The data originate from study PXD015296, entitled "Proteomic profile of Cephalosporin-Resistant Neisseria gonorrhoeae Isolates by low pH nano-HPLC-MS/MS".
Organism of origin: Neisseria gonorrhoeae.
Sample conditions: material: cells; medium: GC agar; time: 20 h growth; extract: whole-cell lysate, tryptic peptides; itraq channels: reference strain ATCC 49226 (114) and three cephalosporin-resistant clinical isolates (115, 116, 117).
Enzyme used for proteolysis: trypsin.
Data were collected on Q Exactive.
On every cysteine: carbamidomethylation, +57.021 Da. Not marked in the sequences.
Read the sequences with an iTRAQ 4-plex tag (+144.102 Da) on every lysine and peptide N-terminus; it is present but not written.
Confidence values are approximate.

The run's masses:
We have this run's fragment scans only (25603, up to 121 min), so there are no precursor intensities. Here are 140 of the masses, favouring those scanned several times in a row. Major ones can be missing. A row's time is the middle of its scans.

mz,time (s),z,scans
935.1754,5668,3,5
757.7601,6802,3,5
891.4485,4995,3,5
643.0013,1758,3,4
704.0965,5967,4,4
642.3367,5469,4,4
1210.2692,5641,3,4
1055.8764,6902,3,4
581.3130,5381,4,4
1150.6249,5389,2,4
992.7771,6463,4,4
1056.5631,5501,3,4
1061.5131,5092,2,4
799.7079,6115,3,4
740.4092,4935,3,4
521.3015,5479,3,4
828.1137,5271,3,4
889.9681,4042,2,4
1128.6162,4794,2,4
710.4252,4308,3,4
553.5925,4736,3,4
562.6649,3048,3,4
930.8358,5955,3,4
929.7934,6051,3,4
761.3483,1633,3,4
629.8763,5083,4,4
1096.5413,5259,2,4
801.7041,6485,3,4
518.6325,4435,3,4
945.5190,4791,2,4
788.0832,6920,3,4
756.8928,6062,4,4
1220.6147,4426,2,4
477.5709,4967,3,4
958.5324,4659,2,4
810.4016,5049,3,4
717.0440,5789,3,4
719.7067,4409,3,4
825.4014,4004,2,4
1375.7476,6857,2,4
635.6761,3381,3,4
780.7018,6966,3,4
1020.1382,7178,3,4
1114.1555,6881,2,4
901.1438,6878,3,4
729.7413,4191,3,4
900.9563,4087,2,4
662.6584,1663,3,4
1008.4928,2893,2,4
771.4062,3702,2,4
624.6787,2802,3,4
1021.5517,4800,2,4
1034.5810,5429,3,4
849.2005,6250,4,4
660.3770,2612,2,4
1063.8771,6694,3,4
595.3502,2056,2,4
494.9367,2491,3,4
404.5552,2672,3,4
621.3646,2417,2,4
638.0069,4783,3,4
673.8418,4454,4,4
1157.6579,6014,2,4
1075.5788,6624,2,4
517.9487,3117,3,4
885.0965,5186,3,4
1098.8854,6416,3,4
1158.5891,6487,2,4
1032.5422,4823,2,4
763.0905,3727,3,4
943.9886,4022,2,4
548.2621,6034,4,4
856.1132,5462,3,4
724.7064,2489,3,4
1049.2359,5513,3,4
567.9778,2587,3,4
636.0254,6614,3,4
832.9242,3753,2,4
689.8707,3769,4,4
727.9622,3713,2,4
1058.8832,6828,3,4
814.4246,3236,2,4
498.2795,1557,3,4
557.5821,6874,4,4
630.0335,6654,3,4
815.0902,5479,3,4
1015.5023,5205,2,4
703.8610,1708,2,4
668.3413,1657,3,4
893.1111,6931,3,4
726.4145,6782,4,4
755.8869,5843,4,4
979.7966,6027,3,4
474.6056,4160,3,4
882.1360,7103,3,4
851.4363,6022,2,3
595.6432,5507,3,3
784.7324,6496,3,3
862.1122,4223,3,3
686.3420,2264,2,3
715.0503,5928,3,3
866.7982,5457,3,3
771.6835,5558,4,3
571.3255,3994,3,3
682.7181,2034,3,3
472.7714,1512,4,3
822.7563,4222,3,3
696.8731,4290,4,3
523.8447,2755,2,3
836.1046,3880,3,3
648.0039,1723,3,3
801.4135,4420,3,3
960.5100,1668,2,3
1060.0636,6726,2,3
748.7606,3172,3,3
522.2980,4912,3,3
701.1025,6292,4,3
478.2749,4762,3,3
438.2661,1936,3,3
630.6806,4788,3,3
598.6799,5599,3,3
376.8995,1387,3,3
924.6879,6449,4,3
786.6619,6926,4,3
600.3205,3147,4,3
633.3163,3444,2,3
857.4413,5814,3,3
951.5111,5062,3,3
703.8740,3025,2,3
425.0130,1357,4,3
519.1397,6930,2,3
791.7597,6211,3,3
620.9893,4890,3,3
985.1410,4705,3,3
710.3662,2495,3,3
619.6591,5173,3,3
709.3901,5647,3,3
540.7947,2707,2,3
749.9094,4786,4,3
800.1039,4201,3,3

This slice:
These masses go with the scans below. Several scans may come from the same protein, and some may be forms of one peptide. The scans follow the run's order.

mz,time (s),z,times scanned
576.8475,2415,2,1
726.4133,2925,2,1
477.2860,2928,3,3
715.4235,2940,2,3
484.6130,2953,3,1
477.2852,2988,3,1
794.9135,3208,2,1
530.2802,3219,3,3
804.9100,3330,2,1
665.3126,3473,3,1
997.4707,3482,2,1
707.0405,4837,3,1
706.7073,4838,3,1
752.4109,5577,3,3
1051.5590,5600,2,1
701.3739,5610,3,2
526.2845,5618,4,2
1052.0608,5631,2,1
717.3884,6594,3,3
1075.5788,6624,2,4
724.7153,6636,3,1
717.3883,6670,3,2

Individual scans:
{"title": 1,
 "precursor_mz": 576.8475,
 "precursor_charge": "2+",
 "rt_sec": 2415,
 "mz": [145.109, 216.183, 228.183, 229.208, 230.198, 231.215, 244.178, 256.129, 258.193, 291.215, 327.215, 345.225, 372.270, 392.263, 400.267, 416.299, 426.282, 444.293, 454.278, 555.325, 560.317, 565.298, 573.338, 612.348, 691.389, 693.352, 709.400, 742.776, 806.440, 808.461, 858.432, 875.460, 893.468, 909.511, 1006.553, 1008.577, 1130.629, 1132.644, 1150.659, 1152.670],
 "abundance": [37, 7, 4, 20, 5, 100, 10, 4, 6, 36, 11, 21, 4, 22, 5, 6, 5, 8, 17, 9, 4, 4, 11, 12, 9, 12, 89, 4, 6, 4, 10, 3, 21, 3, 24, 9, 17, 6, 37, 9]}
Best hit: VTVPGTYK [99%]
From: p28_NEIGO Opacity protein V28 (NGK_0102, B4RPY8)
Peak annotations: 291.215 = y(1) | 454.278 = y(2) | 555.325 = y(3) | 612.348 = y(4) | 709.400 = y(5) | 808.461 = y(6) | 909.511 = y(7) | 244.178 = b(1) | 345.225 = b(2) | 444.293 = b(3) | 691.389 = y(5)-H2O | 327.215 = b(2)-H2O | 426.282 = b(3)-H2O | 216.183 = a(1) | 416.299 = a(3) | 256.129 = internal PGT | 145.109 = whole tag

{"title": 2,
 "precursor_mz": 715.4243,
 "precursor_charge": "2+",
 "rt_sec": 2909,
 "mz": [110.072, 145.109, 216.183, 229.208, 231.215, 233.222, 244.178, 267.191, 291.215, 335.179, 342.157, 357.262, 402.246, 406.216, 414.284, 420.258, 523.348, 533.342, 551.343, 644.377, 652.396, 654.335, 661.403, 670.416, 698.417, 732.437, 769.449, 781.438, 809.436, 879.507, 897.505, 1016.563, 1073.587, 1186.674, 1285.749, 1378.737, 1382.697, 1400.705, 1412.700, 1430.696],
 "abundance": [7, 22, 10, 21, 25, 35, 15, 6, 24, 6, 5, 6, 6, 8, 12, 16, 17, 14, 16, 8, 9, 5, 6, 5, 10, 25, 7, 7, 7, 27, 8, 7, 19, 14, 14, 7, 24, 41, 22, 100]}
Best hit: VIGHFAQIEK [99%]
From: RNA polymerase sigma factor RpoD (rpoD, P52325)
Peak annotations: 291.215 = y(1) | 420.258 = y(2) | 533.342 = y(3) | 661.403 = y(4) | 732.437 = y(5) | 879.507 = y(6) | 1016.563 = y(7) | 1073.587 = y(8) | 1186.674 = y(9) | 244.178 = b(1) | 357.262 = b(2) | 414.284 = b(3) | 551.343 = b(4) | 698.417 = b(5) | 769.449 = b(6) | 897.505 = b(7) | 402.246 = y(2)-H2O | 644.377 = y(4)-NH3 | 216.183 = a(1) | 523.348 = a(4) | 670.416 = a(5) | 342.157 = internal GHF | 110.072 = imm H | 145.109 = whole tag

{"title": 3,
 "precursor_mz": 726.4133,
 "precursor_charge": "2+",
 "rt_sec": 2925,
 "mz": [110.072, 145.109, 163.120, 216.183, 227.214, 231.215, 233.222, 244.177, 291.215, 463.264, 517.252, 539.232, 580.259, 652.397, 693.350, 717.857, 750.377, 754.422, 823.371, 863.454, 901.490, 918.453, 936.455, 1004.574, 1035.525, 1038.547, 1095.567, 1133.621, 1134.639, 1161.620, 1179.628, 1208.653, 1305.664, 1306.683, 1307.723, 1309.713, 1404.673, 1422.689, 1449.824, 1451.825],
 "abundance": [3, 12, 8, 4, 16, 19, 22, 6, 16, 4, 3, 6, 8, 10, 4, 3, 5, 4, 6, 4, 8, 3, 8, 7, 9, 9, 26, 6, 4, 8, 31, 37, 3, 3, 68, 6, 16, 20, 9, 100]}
Against scan 2, this peptide measures about 21.98 Da heavier. Shared peaks include scan 2's b(1) and y(1). Moved by the same mass: that scan's y(5) to 754.422, y(6) to 901.490, y(7) to 1038.547, y(8) to 1095.567, y(9) to 1208.653.
Best hit: VIGHFAQIEK with a sodium ion in place of a proton (+21.982 Da); the site is not settled [90%]
From: RNA polymerase sigma factor RpoD (rpoD, P52325)
Peak annotations: 291.215 = y(1) | 754.422 = y(5) | 901.490 = y(6) | 1038.547 = y(7) | 1095.567 = y(8) | 1208.653 = y(9) | 244.177 = b(1) | 1161.620 = b(9) | 216.183 = a(1) | 1133.621 = a(9) | 1451.825 = precursor | 110.072 = imm H | 145.109 = whole tag

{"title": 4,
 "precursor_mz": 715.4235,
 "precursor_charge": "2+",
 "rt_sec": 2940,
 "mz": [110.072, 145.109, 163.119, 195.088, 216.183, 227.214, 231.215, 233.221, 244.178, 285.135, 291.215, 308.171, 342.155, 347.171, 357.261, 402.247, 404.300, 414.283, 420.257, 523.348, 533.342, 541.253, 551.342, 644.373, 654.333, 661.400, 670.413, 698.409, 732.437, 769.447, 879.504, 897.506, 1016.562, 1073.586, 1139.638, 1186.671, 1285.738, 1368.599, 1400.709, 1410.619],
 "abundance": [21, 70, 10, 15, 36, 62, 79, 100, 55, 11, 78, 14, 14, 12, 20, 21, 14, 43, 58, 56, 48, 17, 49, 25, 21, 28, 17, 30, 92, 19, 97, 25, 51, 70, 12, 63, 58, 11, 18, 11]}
The same precursor as scan 2. Recurring here: that scan's y(2), y(3), y(4), y(5), y(6), y(7), y(8) and y(9).
Best hit: VIGHFAQIEK [99%]
From: RNA polymerase sigma factor RpoD (rpoD, P52325)
Peak annotations: 291.215 = y(1) | 420.257 = y(2) | 533.342 = y(3) | 661.400 = y(4) | 732.437 = y(5) | 879.504 = y(6) | 1016.562 = y(7) | 1073.586 = y(8) | 1186.671 = y(9) | 244.178 = b(1) | 357.261 = b(2) | 414.283 = b(3) | 551.342 = b(4) | 698.409 = b(5) | 769.447 = b(6) | 897.506 = b(7) | 1139.638 = b(9) | 402.247 = y(2)-H2O | 644.373 = y(4)-NH3 | 216.183 = a(1) | 523.348 = a(4) | 670.413 = a(5) | 195.088 = internal GH | 285.135 = internal HF | 308.171 = internal IGH | 342.155 = internal GHF | 347.171 = internal FAQ | 110.072 = imm H | 145.109 = whole tag

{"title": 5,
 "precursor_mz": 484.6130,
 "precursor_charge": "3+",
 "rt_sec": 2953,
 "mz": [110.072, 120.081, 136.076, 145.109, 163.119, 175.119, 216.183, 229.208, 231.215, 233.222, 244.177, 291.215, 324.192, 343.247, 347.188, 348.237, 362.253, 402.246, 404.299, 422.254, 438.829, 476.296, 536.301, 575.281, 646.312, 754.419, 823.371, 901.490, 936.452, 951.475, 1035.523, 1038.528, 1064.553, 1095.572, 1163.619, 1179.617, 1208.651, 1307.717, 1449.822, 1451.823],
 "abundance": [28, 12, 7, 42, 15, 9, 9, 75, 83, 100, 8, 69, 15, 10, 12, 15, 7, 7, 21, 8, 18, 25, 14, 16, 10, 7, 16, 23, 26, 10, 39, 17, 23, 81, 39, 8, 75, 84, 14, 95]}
Same neutral mass as scan 3, at another charge and at about the same time. The peaks in common include that scan's b(1), y(1), y(5), y(6), y(8) and y(9).
Best hit: VIGHFAQIEK with a sodium ion in place of a proton (+21.982 Da) (unlocalised) [90%]
From: RNA polymerase sigma factor RpoD (rpoD, P52325)
Peak annotations: 291.215 = y(1) | 754.419 = y(5) | 901.490 = y(6) | 1095.572 = y(8) | 1208.651 = y(9) | 244.177 = b(1) | 216.183 = a(1) | 1451.823 = precursor | 110.072 = imm H | 120.081 = imm F | 145.109 = whole tag

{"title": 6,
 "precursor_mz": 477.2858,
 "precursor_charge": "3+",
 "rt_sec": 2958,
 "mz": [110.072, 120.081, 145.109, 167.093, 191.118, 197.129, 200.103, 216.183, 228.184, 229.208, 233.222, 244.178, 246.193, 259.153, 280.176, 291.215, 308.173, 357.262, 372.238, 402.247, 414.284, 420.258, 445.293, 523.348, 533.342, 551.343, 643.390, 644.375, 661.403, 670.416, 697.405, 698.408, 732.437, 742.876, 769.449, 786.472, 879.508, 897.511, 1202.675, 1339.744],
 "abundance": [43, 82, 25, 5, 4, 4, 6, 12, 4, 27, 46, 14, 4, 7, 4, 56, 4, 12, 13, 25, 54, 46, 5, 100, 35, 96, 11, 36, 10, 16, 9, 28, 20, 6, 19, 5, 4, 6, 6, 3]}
Same neutral mass as scan 2, at another charge. Recurring here: that scan's b(6), b(7), y(1), y(2), y(3), y(4), y(5) and y(6).
Best hit: VIGHFAQIEK [99%]
From: RNA polymerase sigma factor RpoD (rpoD, P52325)
Peak annotations: 291.215 = y(1) | 420.258 = y(2) | 533.342 = y(3) | 661.403 = y(4) | 732.437 = y(5) | 879.508 = y(6) | 244.178 = b(1) | 357.262 = b(2) | 414.284 = b(3) | 551.343 = b(4) | 698.408 = b(5) | 769.449 = b(6) | 897.511 = b(7) | 402.247 = y(2)-H2O | 643.390 = y(4)-H2O | 644.375 = y(4)-NH3 | 216.183 = a(1) | 523.348 = a(4) | 670.416 = a(5) | 200.103 = internal AQ | 308.173 = internal IGH | 110.072 = imm H | 120.081 = imm F | 145.109 = whole tag

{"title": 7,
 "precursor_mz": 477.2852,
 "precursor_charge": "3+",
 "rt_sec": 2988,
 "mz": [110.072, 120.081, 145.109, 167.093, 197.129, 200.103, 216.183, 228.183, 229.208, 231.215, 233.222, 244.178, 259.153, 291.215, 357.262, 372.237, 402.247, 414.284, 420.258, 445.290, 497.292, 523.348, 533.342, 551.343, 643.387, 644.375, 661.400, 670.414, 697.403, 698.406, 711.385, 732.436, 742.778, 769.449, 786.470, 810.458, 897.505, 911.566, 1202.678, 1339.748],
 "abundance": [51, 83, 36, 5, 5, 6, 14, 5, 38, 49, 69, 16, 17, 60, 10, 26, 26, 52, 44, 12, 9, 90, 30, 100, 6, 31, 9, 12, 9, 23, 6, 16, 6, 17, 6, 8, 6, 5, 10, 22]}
Same neutral mass as scan 2, at another charge. Shared peaks include scan 2's b(5), b(6), b(7), y(1), y(2), y(3), y(4) and y(5).
Best hit: VIGHFAQIEK [99%]
From: RNA polymerase sigma factor RpoD (rpoD, P52325)
Peak annotations: 291.215 = y(1) | 420.258 = y(2) | 533.342 = y(3) | 661.400 = y(4) | 732.436 = y(5) | 244.178 = b(1) | 357.262 = b(2) | 414.284 = b(3) | 551.343 = b(4) | 698.406 = b(5) | 769.449 = b(6) | 897.505 = b(7) | 402.247 = y(2)-H2O | 643.387 = y(4)-H2O | 644.375 = y(4)-NH3 | 216.183 = a(1) | 523.348 = a(4) | 670.414 = a(5) | 200.103 = internal AQ | 110.072 = imm H | 120.081 = imm F | 145.109 = whole tag

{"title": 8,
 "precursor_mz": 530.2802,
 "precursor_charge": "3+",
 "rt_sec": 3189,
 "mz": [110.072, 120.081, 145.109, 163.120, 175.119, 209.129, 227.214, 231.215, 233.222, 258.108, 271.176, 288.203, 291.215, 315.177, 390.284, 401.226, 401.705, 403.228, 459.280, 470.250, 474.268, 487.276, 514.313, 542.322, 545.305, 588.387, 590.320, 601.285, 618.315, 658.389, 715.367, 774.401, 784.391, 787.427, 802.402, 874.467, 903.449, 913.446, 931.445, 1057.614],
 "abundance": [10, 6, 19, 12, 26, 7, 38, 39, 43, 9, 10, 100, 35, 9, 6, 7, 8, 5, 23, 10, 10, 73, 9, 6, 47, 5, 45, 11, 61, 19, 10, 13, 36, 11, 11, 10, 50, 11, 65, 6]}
Best hit: RGEMPSEIAADLR [99%]
From: Ribonuclease II-related protein (rnb, A0AB74ED30)
Peak annotations: 175.119 = y(1) | 288.203 = y(2) | 403.228 = y(3) | 474.268 = y(4) | 545.305 = y(5) | 658.389 = y(6) | 787.427 = y(7) | 874.467 = y(8) | 487.276 = b(3) | 618.315 = b(4) | 715.367 = b(5) | 802.402 = b(6) | 401.705 = b(6)²⁺ | 931.445 = b(7) | 271.176 = y(2)-NH3 | 470.250 = b(3)-NH3 | 601.285 = b(4)-NH3 | 784.391 = b(6)-H2O | 459.280 = a(3) | 590.320 = a(4) | 774.401 = a(6) | 903.449 = a(7) | 258.108 = internal AAD | 145.109 = whole tag

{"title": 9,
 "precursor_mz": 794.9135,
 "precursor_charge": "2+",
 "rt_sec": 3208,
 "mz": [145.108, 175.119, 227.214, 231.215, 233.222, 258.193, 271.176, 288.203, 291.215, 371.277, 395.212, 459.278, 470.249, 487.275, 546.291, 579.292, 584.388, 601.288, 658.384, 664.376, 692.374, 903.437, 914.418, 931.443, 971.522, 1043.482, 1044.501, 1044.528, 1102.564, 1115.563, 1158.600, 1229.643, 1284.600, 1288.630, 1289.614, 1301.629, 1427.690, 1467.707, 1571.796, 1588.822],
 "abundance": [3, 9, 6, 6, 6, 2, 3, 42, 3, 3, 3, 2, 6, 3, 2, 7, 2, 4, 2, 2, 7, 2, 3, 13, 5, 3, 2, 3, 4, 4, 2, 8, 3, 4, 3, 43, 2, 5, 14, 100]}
The same neutral mass as scan 8, in a different charge state and at about the same time. The peaks in common include scan 8's b(3), b(7), y(1), y(2) and y(6).
Best hit: RGEMPSEIAADLR [99%]
From: Ribonuclease II-related protein (rnb, A0AB74ED30)
Peak annotations: 175.119 = y(1) | 288.203 = y(2) | 658.384 = y(6) | 971.522 = y(9) | 1102.564 = y(10) | 1288.630 = y(12) | 487.275 = b(3) | 931.443 = b(7) | 1044.528 = b(8) | 1115.563 = b(9) | 1301.629 = b(11) | 271.176 = y(2)-NH3 | 470.249 = b(3)-NH3 | 601.288 = b(4)-NH3 | 914.418 = b(7)-NH3 | 1284.600 = b(11)-NH3 | 459.278 = a(3) | 1588.822 = precursor | 145.108 = whole tag

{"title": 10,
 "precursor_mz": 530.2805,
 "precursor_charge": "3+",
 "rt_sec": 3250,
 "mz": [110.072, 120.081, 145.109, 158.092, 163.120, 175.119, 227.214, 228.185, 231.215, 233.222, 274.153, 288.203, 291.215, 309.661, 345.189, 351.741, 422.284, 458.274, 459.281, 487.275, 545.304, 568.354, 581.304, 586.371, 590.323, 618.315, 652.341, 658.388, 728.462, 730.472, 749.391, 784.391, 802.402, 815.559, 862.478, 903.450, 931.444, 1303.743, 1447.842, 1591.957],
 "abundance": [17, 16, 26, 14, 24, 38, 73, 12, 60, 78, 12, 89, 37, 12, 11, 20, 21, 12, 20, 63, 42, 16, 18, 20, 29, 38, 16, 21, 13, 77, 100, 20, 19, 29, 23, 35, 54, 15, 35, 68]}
The same precursor as scan 8. Recurring here: that scan's b(3), b(4), b(6), b(7), y(1), y(2), y(5) and y(6).
Best hit: RGEMPSEIAADLR [99%]
From: Ribonuclease II-related protein (rnb, A0AB74ED30)
Peak annotations: 175.119 = y(1) | 288.203 = y(2) | 545.304 = y(5) | 658.388 = y(6) | 487.275 = b(3) | 618.315 = b(4) | 309.661 = b(4)²⁺ | 802.402 = b(6) | 931.444 = b(7) | 158.092 = y(1)-NH3 | 784.391 = b(6)-H2O | 459.281 = a(3) | 590.323 = a(4) | 903.450 = a(7) | 145.109 = whole tag

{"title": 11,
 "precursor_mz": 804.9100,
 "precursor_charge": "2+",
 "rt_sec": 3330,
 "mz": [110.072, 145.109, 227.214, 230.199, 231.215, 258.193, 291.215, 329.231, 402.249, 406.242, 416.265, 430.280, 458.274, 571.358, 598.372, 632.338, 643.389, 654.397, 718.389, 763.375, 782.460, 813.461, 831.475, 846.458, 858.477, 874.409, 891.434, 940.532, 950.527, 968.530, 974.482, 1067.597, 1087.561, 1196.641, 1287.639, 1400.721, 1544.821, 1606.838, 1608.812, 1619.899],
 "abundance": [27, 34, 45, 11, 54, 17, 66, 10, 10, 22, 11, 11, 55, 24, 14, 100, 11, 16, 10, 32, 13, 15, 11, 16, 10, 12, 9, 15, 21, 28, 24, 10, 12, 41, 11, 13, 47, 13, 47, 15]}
Best hit: LAELM(ox)QMPEDK [90%]
From: RNA polymerase sigma factor RpoD (rpoD, P52325)
Peak annotations: 291.215 = y(1) | 406.242 = y(2) | 632.338 = y(4) | 763.375 = y(5) | 891.434 = y(6) | 258.193 = b(1) | 329.231 = b(2) | 458.274 = b(3) | 571.358 = b(4) | 718.389 = b(5) | 846.458 = b(6) | 874.409 = y(6)-NH3 | 1087.561 = y(8)-CH4SO | 1287.639 = y(10)-CH4SO | 654.397 = b(5)-CH4SO | 230.199 = a(1) | 430.280 = a(3) | 1608.812 = precursor | 145.109 = whole tag

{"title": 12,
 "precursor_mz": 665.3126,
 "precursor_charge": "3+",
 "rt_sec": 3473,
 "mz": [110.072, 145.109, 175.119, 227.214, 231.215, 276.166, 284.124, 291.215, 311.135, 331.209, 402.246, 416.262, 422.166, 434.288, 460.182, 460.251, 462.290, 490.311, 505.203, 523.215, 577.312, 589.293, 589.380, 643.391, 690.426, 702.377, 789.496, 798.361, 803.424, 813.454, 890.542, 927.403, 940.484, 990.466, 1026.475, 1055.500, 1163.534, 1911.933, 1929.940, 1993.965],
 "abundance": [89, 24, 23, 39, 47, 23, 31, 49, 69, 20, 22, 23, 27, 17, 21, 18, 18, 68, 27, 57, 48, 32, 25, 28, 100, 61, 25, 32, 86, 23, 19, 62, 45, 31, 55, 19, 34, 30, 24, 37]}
Best hit: FGIDM(ox)NTDHTLEEVGR [90%]
From: RNA polymerase sigma factor RpoD (rpoD, P52325)
Peak annotations: 175.119 = y(1) | 331.209 = y(3) | 460.251 = y(4) | 589.293 = y(5) | 702.377 = y(6) | 803.424 = y(7) | 940.484 = y(8) | 577.312 = b(4) | 990.466 = b(8)-CH4SO | 434.288 = a(3) | 110.072 = imm H | 145.109 = whole tag
Probably co-isolated: GITINTSHVEYETETR (3+), giving 276.166 = y(2) | 416.262 = b(3) | 643.391 = b(5) | 798.361 = y(6) | 927.403 = y(7) | 1026.475 = y(8) | 1163.534 = y(9)

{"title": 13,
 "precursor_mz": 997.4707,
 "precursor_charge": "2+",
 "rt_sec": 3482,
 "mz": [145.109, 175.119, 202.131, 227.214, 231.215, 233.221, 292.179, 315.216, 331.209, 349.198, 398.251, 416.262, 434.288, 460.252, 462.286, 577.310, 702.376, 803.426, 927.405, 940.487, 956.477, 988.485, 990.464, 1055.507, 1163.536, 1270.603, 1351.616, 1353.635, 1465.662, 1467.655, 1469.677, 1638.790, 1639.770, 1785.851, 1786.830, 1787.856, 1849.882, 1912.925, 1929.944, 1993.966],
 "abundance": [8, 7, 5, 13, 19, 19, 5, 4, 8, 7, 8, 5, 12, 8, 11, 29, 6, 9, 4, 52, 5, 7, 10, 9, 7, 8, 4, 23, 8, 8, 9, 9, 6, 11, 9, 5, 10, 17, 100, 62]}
The same neutral mass as scan 12, at another charge and at about the same time. Shared peaks include scan 12's b(4), y(1), y(3), y(4), y(6), y(7) and y(8).
Best hit: FGIDM(ox)NTDHTLEEVGR [99%]
From: RNA polymerase sigma factor RpoD (rpoD, P52325)
Peak annotations: 175.119 = y(1) | 331.209 = y(3) | 460.252 = y(4) | 702.376 = y(6) | 803.426 = y(7) | 940.487 = y(8) | 1055.507 = y(9) | 1270.603 = y(11) | 292.179 = b(1) | 349.198 = b(2) | 462.286 = b(3) | 577.310 = b(4) | 1353.635 = y(12)-CH4SO | 990.464 = b(8)-CH4SO | 434.288 = a(3) | 145.109 = whole tag

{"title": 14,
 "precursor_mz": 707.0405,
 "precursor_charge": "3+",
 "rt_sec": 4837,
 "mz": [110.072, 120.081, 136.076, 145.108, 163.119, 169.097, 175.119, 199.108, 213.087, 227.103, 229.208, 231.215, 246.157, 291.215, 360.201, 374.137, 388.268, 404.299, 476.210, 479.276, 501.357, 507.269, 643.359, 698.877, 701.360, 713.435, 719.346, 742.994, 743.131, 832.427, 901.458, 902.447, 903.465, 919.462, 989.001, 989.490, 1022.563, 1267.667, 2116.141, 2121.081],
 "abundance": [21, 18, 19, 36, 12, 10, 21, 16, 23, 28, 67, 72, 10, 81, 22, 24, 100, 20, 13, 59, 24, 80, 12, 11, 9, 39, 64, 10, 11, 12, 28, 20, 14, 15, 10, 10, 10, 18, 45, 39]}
Best hit: GTGFPDLSLPEM(ox)PDLPK as its M+1 isotope [98%]
From: Ribonuclease II-related protein (rnb, A0AB74ED30)
Peak annotations: 291.215 = y(1) | 388.268 = y(2) | 501.357 = y(3) | 713.435 = y(5) | 360.201 = b(3) | 507.269 = b(4) | 719.346 = b(6) | 832.427 = b(7) | 919.462 = b(8) | 1022.563 = y(8)-CH4SO | 901.458 = b(8)-H2O | 479.276 = a(4) | 199.108 = internal PE-CO | 213.087 = internal PD | 227.103 = internal PE | 374.137 = internal PEM(ox) | 120.081 = imm F | 145.108 = whole tag

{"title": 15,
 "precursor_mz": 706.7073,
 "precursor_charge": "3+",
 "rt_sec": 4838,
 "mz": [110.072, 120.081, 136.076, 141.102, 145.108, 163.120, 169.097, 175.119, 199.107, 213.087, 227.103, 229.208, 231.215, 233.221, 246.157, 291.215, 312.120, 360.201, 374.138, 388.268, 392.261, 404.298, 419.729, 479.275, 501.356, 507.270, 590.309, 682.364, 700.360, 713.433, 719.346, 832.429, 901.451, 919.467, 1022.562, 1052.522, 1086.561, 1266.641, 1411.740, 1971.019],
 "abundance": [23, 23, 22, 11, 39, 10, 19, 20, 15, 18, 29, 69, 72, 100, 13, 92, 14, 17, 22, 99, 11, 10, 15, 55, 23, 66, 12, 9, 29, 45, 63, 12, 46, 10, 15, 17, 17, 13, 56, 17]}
Best hit: GTGFPDLSLPEM(ox)PDLPK [99%]
From: Ribonuclease II-related protein (rnb, A0AB74ED30)
Peak annotations: 291.215 = y(1) | 388.268 = y(2) | 501.356 = y(3) | 713.433 = y(5) | 1086.561 = y(8) | 360.201 = b(3) | 507.270 = b(4) | 719.346 = b(6) | 832.429 = b(7) | 919.467 = b(8) | 1022.562 = y(8)-CH4SO | 901.451 = b(8)-H2O | 479.275 = a(4) | 199.107 = internal PE-CO | 213.087 = internal PD | 227.103 = internal PE | 374.138 = internal PEM(ox) | 120.081 = imm F | 145.108 = whole tag

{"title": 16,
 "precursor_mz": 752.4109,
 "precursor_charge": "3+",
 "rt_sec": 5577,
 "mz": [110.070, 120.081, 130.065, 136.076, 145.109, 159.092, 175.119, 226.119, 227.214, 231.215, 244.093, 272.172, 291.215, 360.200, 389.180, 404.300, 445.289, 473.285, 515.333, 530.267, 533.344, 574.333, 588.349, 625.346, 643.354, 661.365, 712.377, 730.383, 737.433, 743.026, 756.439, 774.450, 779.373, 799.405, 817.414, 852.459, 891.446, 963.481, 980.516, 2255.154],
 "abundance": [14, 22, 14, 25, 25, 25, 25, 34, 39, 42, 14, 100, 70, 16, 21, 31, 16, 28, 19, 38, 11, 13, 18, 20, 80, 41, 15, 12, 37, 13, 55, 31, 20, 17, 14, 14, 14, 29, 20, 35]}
Best hit: TGGITSIPQYLQDGFEIK [99%]
From: Ribonuclease II-related protein (rnb, A0AB74ED30)
Peak annotations: 291.215 = y(1) | 404.300 = y(2) | 533.344 = y(3) | 737.433 = y(5) | 852.459 = y(6) | 980.516 = y(7) | 360.200 = b(3) | 473.285 = b(4) | 574.333 = b(5) | 661.365 = b(6) | 774.450 = b(7) | 515.333 = y(3)-H2O | 643.354 = b(6)-H2O | 756.439 = b(7)-H2O | 445.289 = a(4) | 226.119 = internal PQ | 244.093 = internal QD | 389.180 = internal PQY | 120.081 = imm F | 136.076 = imm Y | 145.109 = whole tag

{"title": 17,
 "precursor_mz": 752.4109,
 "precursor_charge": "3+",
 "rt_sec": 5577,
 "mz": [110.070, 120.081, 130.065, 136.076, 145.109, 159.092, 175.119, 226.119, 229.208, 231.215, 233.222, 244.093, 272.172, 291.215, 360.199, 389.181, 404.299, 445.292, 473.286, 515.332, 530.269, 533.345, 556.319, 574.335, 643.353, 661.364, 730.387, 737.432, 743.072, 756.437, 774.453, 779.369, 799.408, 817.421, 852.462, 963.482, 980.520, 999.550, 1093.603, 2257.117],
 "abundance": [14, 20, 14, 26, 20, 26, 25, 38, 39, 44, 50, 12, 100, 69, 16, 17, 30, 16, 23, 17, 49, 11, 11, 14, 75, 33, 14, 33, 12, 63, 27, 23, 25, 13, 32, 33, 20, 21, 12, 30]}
Same precursor as scan 16 and at about the same time. Shared peaks include that scan's b(6), b(7), y(1), y(2), y(3), y(5), y(6) and y(7).
Best hit: TGGITSIPQYLQDGFEIK [99%]
From: Ribonuclease II-related protein (rnb, A0AB74ED30)
Peak annotations: 291.215 = y(1) | 404.299 = y(2) | 533.345 = y(3) | 737.432 = y(5) | 852.462 = y(6) | 980.520 = y(7) | 1093.603 = y(8) | 360.199 = b(3) | 473.286 = b(4) | 574.335 = b(5) | 661.364 = b(6) | 774.453 = b(7) | 999.550 = b(9) | 515.332 = y(3)-H2O | 963.482 = y(7)-NH3 | 556.319 = b(5)-H2O | 643.353 = b(6)-H2O | 756.437 = b(7)-H2O | 445.292 = a(4) | 226.119 = internal PQ | 244.093 = internal QD | 389.181 = internal PQY | 120.081 = imm F | 136.076 = imm Y | 145.109 = whole tag

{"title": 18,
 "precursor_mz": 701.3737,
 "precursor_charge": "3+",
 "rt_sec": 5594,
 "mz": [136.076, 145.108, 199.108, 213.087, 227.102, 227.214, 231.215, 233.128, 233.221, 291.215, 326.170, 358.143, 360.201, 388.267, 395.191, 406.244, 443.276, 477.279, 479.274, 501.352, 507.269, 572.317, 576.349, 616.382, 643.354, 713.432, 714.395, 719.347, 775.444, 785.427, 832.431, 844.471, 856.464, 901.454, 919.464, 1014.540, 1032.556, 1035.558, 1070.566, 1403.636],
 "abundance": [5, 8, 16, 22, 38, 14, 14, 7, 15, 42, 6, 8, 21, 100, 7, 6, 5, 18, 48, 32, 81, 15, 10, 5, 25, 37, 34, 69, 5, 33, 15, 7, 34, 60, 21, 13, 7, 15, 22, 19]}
Relative to scan 15, the neutral mass is about 16.00 Da lighter. Shared peaks include scan 15's b(4), b(6), b(7), b(8), y(1), y(2), y(3) and y(5). Moved by the same mass: that scan's y(8) to 1070.566.
Best hit: GTGFPDLSLPEMPDLPK [99%]
From: Ribonuclease II-related protein (rnb, A0AB74ED30)
Peak annotations: 291.215 = y(1) | 388.267 = y(2) | 501.352 = y(3) | 616.382 = y(4) | 713.432 = y(5) | 844.471 = y(6) | 1070.566 = y(8) | 360.201 = b(3) | 507.269 = b(4) | 719.347 = b(6) | 832.431 = b(7) | 919.464 = b(8) | 1032.556 = b(9) | 901.454 = b(8)-H2O | 1014.540 = b(9)-H2O | 479.274 = a(4) | 199.108 = internal PE-CO | 213.087 = internal PD | 227.102 = internal PE | 326.170 = internal PDL | 358.143 = internal PEM | 145.108 = whole tag
Probably co-isolated: LNAEAAAALQTAGITVEPYAQVADK (4+), giving 406.244 = y(2) | 443.276 = b(3) | 477.279 = y(3) | 572.317 = b(4) | 576.349 = y(4) | 643.354 = b(5) | 714.395 = b(6) | 775.444 = y(6) | 785.427 = b(7) | 856.464 = b(8) | 1035.558 = y(8)

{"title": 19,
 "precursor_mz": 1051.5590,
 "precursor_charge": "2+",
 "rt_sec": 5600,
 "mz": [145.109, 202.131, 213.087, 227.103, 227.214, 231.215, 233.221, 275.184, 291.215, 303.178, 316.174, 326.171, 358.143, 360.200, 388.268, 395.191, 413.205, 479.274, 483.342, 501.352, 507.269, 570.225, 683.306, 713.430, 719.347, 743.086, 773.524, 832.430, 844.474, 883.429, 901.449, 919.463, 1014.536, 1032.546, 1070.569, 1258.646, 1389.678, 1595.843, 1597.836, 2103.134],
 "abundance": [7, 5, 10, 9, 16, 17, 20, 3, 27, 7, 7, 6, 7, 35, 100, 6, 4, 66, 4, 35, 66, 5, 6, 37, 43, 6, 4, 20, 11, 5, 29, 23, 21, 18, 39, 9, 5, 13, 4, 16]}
Same neutral mass as scan 18, in a different charge state and at about the same time. Recurring here: scan 18's b(8), b(9), y(1), y(2), y(3), y(5), y(6) and y(8).
Best hit: GTGFPDLSLPEMPDLPK [99%]
From: Ribonuclease II-related protein (rnb, A0AB74ED30)
Peak annotations: 291.215 = y(1) | 388.268 = y(2) | 501.352 = y(3) | 713.430 = y(5) | 844.474 = y(6) | 1070.569 = y(8) | 1595.843 = y(13) | 202.131 = b(1) | 303.178 = b(2) | 360.200 = b(3) | 507.269 = b(4) | 719.347 = b(6) | 832.430 = b(7) | 919.463 = b(8) | 1032.546 = b(9) | 1258.646 = b(11) | 1389.678 = b(12) | 483.342 = y(3)-H2O | 901.449 = b(8)-H2O | 1014.536 = b(9)-H2O | 275.184 = a(2) | 479.274 = a(4) | 213.087 = internal PD | 227.103 = internal PE | 326.171 = internal PDL | 358.143 = internal PEM | 413.205 = internal PDLS | 570.225 = internal PEMPD | 683.306 = internal PEMPDL | 145.109 = whole tag

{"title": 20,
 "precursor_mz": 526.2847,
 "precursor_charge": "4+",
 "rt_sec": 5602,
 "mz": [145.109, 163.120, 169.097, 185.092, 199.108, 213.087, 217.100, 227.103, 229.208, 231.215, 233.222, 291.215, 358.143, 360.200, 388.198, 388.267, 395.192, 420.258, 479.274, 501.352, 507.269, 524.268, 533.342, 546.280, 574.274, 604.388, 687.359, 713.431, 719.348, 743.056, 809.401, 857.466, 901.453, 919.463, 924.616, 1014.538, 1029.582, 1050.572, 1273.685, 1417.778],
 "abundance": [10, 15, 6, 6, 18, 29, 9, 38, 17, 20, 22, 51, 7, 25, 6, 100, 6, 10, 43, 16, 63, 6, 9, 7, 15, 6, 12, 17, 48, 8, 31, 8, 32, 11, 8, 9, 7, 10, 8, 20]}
The same neutral mass as scan 19, in a different charge state and at about the same time. The peaks in common include that scan's b(3), b(4), b(6), b(8), y(1), y(2), y(3) and y(5).
Best hit: GTGFPDLSLPEMPDLPK [99%]
From: Ribonuclease II-related protein (rnb, A0AB74ED30)
Peak annotations: 291.215 = y(1) | 388.267 = y(2) | 501.352 = y(3) | 713.431 = y(5) | 360.200 = b(3) | 507.269 = b(4) | 719.348 = b(6) | 919.463 = b(8) | 901.453 = b(8)-H2O | 1014.538 = b(9)-H2O | 479.274 = a(4) | 185.092 = internal PD-CO | 199.108 = internal PE-CO | 213.087 = internal PD | 227.103 = internal PE | 358.143 = internal PEM | 145.109 = whole tag
Probably co-isolated: DQWLLGLALEK (3+), giving 388.198 = b(2) | 420.258 = y(2) | 533.342 = y(3) | 574.274 = b(3) | 687.359 = b(4) | 857.466 = b(6)

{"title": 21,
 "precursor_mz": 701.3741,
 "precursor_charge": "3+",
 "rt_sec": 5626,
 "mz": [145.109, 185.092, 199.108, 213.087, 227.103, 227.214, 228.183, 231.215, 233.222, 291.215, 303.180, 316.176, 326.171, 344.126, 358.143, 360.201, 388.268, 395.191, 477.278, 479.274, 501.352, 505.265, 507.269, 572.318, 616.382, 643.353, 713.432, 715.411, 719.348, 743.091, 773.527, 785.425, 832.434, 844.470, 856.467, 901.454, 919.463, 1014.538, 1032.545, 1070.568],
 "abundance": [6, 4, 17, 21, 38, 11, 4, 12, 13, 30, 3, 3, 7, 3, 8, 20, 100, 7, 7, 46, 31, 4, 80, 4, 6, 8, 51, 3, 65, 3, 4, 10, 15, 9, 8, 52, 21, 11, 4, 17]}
Same precursor as scan 18. Recurring here: that scan's b(9), y(1), y(2), y(3), y(4), y(5), y(6) and y(8).
Best hit: GTGFPDLSLPEMPDLPK [99%]
From: Ribonuclease II-related protein (rnb, A0AB74ED30)
Peak annotations: 291.215 = y(1) | 388.268 = y(2) | 501.352 = y(3) | 616.382 = y(4) | 713.432 = y(5) | 844.470 = y(6) | 1070.568 = y(8) | 303.180 = b(2) | 360.201 = b(3) | 507.269 = b(4) | 719.348 = b(6) | 832.434 = b(7) | 919.463 = b(8) | 1032.545 = b(9) | 901.454 = b(8)-H2O | 1014.538 = b(9)-H2O | 479.274 = a(4) | 185.092 = internal PD-CO | 199.108 = internal PE-CO | 213.087 = internal PD | 227.103 = internal PE | 326.171 = internal PDL | 344.126 = internal MPD | 358.143 = internal PEM | 145.109 = whole tag

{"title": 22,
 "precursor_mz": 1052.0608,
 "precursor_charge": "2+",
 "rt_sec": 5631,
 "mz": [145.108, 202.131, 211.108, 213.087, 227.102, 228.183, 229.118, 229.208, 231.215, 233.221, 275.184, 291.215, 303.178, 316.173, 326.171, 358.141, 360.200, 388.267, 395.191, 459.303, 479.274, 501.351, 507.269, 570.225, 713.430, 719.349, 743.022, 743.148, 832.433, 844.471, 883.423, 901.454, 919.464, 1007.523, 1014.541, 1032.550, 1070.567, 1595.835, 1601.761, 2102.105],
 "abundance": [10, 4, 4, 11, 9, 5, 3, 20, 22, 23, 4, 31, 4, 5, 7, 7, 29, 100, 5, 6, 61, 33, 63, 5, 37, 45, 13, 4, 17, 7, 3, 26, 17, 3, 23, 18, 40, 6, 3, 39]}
Best hit: GTGFPDLSLPEMPDLPK as its M+1 isotope [99%]
From: Ribonuclease II-related protein (rnb, A0AB74ED30)
Peak annotations: 291.215 = y(1) | 388.267 = y(2) | 501.351 = y(3) | 713.430 = y(5) | 844.471 = y(6) | 1070.567 = y(8) | 1595.835 = y(13) | 202.131 = b(1) | 303.178 = b(2) | 360.200 = b(3) | 507.269 = b(4) | 719.349 = b(6) | 832.433 = b(7) | 919.464 = b(8) | 1032.550 = b(9) | 1601.761 = b(14) | 901.454 = b(8)-H2O | 1014.541 = b(9)-H2O | 275.184 = a(2) | 479.274 = a(4) | 2102.105 = precursor | 213.087 = internal PD | 227.102 = internal PE | 229.118 = internal DL | 326.171 = internal PDL | 358.141 = internal PEM | 570.225 = internal PEMPD | 145.108 = whole tag

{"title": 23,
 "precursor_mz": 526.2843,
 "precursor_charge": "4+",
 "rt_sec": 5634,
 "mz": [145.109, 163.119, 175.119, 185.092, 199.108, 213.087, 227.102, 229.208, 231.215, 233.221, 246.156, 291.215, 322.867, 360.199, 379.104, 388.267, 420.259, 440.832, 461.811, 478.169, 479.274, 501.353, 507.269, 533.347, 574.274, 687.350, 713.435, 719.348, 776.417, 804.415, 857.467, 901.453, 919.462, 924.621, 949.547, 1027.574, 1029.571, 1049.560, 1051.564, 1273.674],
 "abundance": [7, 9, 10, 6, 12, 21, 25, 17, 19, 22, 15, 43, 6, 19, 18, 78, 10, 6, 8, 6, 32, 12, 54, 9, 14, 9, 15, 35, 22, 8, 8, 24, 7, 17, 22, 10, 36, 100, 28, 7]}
The same precursor as scan 20. Recurring here: scan 20's b(3), b(4), b(6), b(8), y(1), y(2), y(3) and y(5).
Best hit: GTGFPDLSLPEMPDLPK [99%]
From: Ribonuclease II-related protein (rnb, A0AB74ED30)
Peak annotations: 291.215 = y(1) | 388.267 = y(2) | 501.353 = y(3) | 713.435 = y(5) | 360.199 = b(3) | 507.269 = b(4) | 719.348 = b(6) | 919.462 = b(8) | 901.453 = b(8)-H2O | 479.274 = a(4) | 1051.564 = precursor²⁺ | 145.109 = whole tag

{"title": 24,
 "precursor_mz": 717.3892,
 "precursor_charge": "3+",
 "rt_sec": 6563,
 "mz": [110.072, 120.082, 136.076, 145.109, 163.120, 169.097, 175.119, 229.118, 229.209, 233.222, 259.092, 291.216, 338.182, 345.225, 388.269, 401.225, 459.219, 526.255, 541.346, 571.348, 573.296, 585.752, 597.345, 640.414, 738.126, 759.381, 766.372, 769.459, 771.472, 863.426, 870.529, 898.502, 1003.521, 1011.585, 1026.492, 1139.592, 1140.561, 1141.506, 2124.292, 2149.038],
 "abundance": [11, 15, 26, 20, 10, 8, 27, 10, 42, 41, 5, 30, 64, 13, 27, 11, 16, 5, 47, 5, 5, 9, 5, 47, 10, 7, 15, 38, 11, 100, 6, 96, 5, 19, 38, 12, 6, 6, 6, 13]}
Best hit: LSPVVEEILYPALEDYR [99%]
From: Holliday junction branch migration complex subunit RuvB (ruvB, Q5F8L2)
Peak annotations: 175.119 = y(1) | 338.182 = y(2) | 766.372 = y(6) | 863.426 = y(7) | 1026.492 = y(8) | 345.225 = b(2) | 541.346 = b(4) | 640.414 = b(5) | 769.459 = b(6) | 898.502 = b(7) | 1011.585 = b(8) | 169.097 = internal PA | 229.118 = internal VE | 259.092 = internal EE | 526.255 = internal PALED | 136.076 = imm Y | 145.109 = whole tag

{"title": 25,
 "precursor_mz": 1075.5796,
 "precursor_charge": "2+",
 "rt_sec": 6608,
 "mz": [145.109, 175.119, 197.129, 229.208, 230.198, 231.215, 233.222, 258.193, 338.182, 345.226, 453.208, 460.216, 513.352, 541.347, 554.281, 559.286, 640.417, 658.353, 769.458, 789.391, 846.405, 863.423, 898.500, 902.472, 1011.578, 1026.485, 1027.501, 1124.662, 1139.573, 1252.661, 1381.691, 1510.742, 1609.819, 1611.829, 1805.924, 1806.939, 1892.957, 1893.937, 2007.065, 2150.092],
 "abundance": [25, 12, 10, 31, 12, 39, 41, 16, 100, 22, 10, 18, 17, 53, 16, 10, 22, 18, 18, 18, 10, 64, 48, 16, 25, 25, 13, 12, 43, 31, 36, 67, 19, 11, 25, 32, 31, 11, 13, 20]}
The same neutral mass as scan 24, at another charge. Recurring here: scan 24's b(5), b(6), b(7), b(8), y(1), y(2), y(7) and y(8).
Best hit: LSPVVEEILYPALEDYR [99%]
From: Holliday junction branch migration complex subunit RuvB (ruvB, Q5F8L2)
Peak annotations: 175.119 = y(1) | 338.182 = y(2) | 453.208 = y(3) | 863.423 = y(7) | 1026.485 = y(8) | 1139.573 = y(9) | 1252.661 = y(10) | 1381.691 = y(11) | 1510.742 = y(12) | 1609.819 = y(13) | 1805.924 = y(15) | 1892.957 = y(16) | 258.193 = b(1) | 345.226 = b(2) | 541.347 = b(4) | 640.417 = b(5) | 769.458 = b(6) | 898.500 = b(7) | 1011.578 = b(8) | 1124.662 = b(9) | 846.405 = y(7)-NH3 | 230.198 = a(1) | 513.352 = a(4) | 197.129 = internal PV | 554.281 = internal PVVEE | 145.109 = whole tag | 1806.939 = y(15) 13C

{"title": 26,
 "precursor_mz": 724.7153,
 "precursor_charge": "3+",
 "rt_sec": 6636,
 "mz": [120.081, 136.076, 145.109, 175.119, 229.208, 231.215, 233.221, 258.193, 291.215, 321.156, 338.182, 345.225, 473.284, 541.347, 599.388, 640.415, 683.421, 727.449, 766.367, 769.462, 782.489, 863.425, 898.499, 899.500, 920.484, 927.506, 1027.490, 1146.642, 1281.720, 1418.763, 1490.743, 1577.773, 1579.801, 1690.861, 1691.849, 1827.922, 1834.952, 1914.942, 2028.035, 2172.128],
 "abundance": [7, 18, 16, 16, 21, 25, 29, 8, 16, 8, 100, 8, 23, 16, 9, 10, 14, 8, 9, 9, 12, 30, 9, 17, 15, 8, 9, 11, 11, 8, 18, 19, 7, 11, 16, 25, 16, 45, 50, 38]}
Against scan 24, the neutral mass is about 21.98 Da heavier. Shared peaks include scan 24's b(2), b(4), b(5), b(6), y(1), y(2), y(6) and y(7). Shifted by that mass: that scan's b(7) to 920.484.
Best hit: LSPVVEEILYPALEDYR with a sodium ion in place of a proton (+21.982 Da) (unlocalised) [90%]
From: Holliday junction branch migration complex subunit RuvB (ruvB, Q5F8L2)
Peak annotations: 175.119 = y(1) | 338.182 = y(2) | 766.367 = y(6) | 863.425 = y(7) | 1827.922 = y(15) | 1914.942 = y(16) | 258.193 = b(1) | 345.225 = b(2) | 541.347 = b(4) | 640.415 = b(5) | 769.462 = b(6) | 920.484 = b(7) | 1146.642 = b(9) | 1834.952 = b(15) | 321.156 = y(2)-NH3 | 2172.128 = precursor | 136.076 = imm Y | 145.109 = whole tag

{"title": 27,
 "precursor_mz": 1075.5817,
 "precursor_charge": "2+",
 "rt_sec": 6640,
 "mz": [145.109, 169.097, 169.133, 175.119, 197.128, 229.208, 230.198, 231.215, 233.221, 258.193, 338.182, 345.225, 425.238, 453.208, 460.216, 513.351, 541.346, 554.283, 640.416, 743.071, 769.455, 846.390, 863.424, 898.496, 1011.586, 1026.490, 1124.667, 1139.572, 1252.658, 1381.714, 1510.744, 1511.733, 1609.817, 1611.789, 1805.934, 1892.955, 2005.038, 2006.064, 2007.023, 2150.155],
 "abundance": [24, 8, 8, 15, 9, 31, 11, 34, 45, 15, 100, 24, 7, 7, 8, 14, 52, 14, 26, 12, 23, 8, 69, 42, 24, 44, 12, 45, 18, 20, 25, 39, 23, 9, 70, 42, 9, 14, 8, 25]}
Same neutral mass as scan 24, at another charge. Recurring here: scan 24's b(5), b(6), b(7), b(8), y(1), y(2), y(7) and y(8).
Best hit: LSPVVEEILYPALEDYR [99%]
From: Holliday junction branch migration complex subunit RuvB (ruvB, Q5F8L2)
Peak annotations: 175.119 = y(1) | 338.182 = y(2) | 453.208 = y(3) | 863.424 = y(7) | 1026.490 = y(8) | 1139.572 = y(9) | 1252.658 = y(10) | 1381.714 = y(11) | 1510.744 = y(12) | 1609.817 = y(13) | 1805.934 = y(15) | 1892.955 = y(16) | 258.193 = b(1) | 345.225 = b(2) | 541.346 = b(4) | 640.416 = b(5) | 769.455 = b(6) | 898.496 = b(7) | 1011.586 = b(8) | 1124.667 = b(9) | 846.390 = y(7)-NH3 | 230.198 = a(1) | 513.351 = a(4) | 2150.155 = precursor | 169.097 = internal PA | 169.133 = internal PV-CO | 197.128 = internal PV | 425.238 = internal PVVE | 554.283 = internal PVVEE | 145.109 = whole tag

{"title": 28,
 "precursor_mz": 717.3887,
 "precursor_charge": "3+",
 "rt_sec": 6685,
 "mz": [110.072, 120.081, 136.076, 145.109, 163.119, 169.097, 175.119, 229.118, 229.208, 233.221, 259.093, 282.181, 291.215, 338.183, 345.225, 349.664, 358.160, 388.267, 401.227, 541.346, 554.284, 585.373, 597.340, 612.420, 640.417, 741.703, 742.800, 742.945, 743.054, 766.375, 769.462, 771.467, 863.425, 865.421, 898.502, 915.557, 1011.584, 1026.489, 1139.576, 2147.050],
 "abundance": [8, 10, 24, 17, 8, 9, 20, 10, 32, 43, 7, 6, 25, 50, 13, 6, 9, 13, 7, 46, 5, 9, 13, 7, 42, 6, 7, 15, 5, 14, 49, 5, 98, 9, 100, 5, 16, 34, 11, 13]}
Same neutral mass as scan 25, at another charge. The peaks in common include that scan's b(6), b(7), b(8), y(1), y(2), y(7), y(8) and y(9).
Best hit: LSPVVEEILYPALEDYR [99%]
From: Holliday junction branch migration complex subunit RuvB (ruvB, Q5F8L2)
Peak annotations: 175.119 = y(1) | 338.183 = y(2) | 766.375 = y(6) | 863.425 = y(7) | 1026.489 = y(8) | 1139.576 = y(9) | 345.225 = b(2) | 541.346 = b(4) | 640.417 = b(5) | 769.462 = b(6) | 898.502 = b(7) | 1011.584 = b(8) | 612.420 = a(5) | 169.097 = internal PA | 229.118 = internal VE | 259.093 = internal EE | 282.181 = internal PAL | 358.160 = internal VEE | 554.284 = internal PVVEE | 136.076 = imm Y | 145.109 = whole tag

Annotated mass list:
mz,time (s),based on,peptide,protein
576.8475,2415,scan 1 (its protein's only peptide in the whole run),VTVPGTYK,p28_NEIGO Opacity protein V28 (B4RPY8) (rests on one peptide)
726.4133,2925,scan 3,VIGHFAQIEK with a sodium ion in place of a proton (+21.982 Da) (unlocalised),rpoD
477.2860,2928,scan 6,VIGHFAQIEK,rpoD
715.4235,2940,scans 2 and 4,VIGHFAQIEK,rpoD
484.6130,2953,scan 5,VIGHFAQIEK with a sodium ion in place of a proton (+21.982 Da); the site is not settled,rpoD
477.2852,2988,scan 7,VIGHFAQIEK,rpoD
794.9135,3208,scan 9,RGEMPSEIAADLR,rnb
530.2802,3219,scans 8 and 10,RGEMPSEIAADLR,rnb
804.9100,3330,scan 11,LAELM(ox)QMPEDK,rpoD
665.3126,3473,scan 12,FGIDM(ox)NTDHTLEEVGR,rpoD
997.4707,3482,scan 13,FGIDM(ox)NTDHTLEEVGR,rpoD
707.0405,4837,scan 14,GTGFPDLSLPEM(ox)PDLPK as its M+1 isotope,rnb
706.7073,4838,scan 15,GTGFPDLSLPEM(ox)PDLPK,rnb
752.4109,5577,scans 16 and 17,TGGITSIPQYLQDGFEIK,rnb
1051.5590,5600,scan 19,GTGFPDLSLPEMPDLPK,rnb
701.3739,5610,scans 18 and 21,GTGFPDLSLPEMPDLPK,rnb
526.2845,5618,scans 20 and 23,GTGFPDLSLPEMPDLPK,rnb
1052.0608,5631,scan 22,GTGFPDLSLPEMPDLPK as its M+1 isotope,rnb
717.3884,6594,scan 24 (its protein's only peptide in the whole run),LSPVVEEILYPALEDYR,ruvB (rests on one peptide)
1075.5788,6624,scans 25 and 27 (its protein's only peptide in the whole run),LSPVVEEILYPALEDYR,ruvB (rests on one peptide)
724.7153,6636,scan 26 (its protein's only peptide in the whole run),"LSPVVEEILYPALEDYR plus a sodium ion in place of a proton (+21.982 Da), site not determined",ruvB (rests on one peptide)
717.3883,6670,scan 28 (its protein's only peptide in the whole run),LSPVVEEILYPALEDYR,ruvB (rests on one peptide)

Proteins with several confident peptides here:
- Scans 2, 3, 4, 5, 6, 7, 11, 12 and 13: 3 peptides of RNA polymerase sigma factor RpoD (rpoD, P52325). These scans cover residues 241-250, 507-517 and 587-602 of its 642 residues.
- Scans 8, 9, 10, 14, 15, 16, 17, 18, 19, 20, 21, 22 and 23: 3 peptides of Ribonuclease II-related protein (rnb, A0AB74ED30). These scans cover residues 152-164, 198-215 and 220-236 of its 626 residues.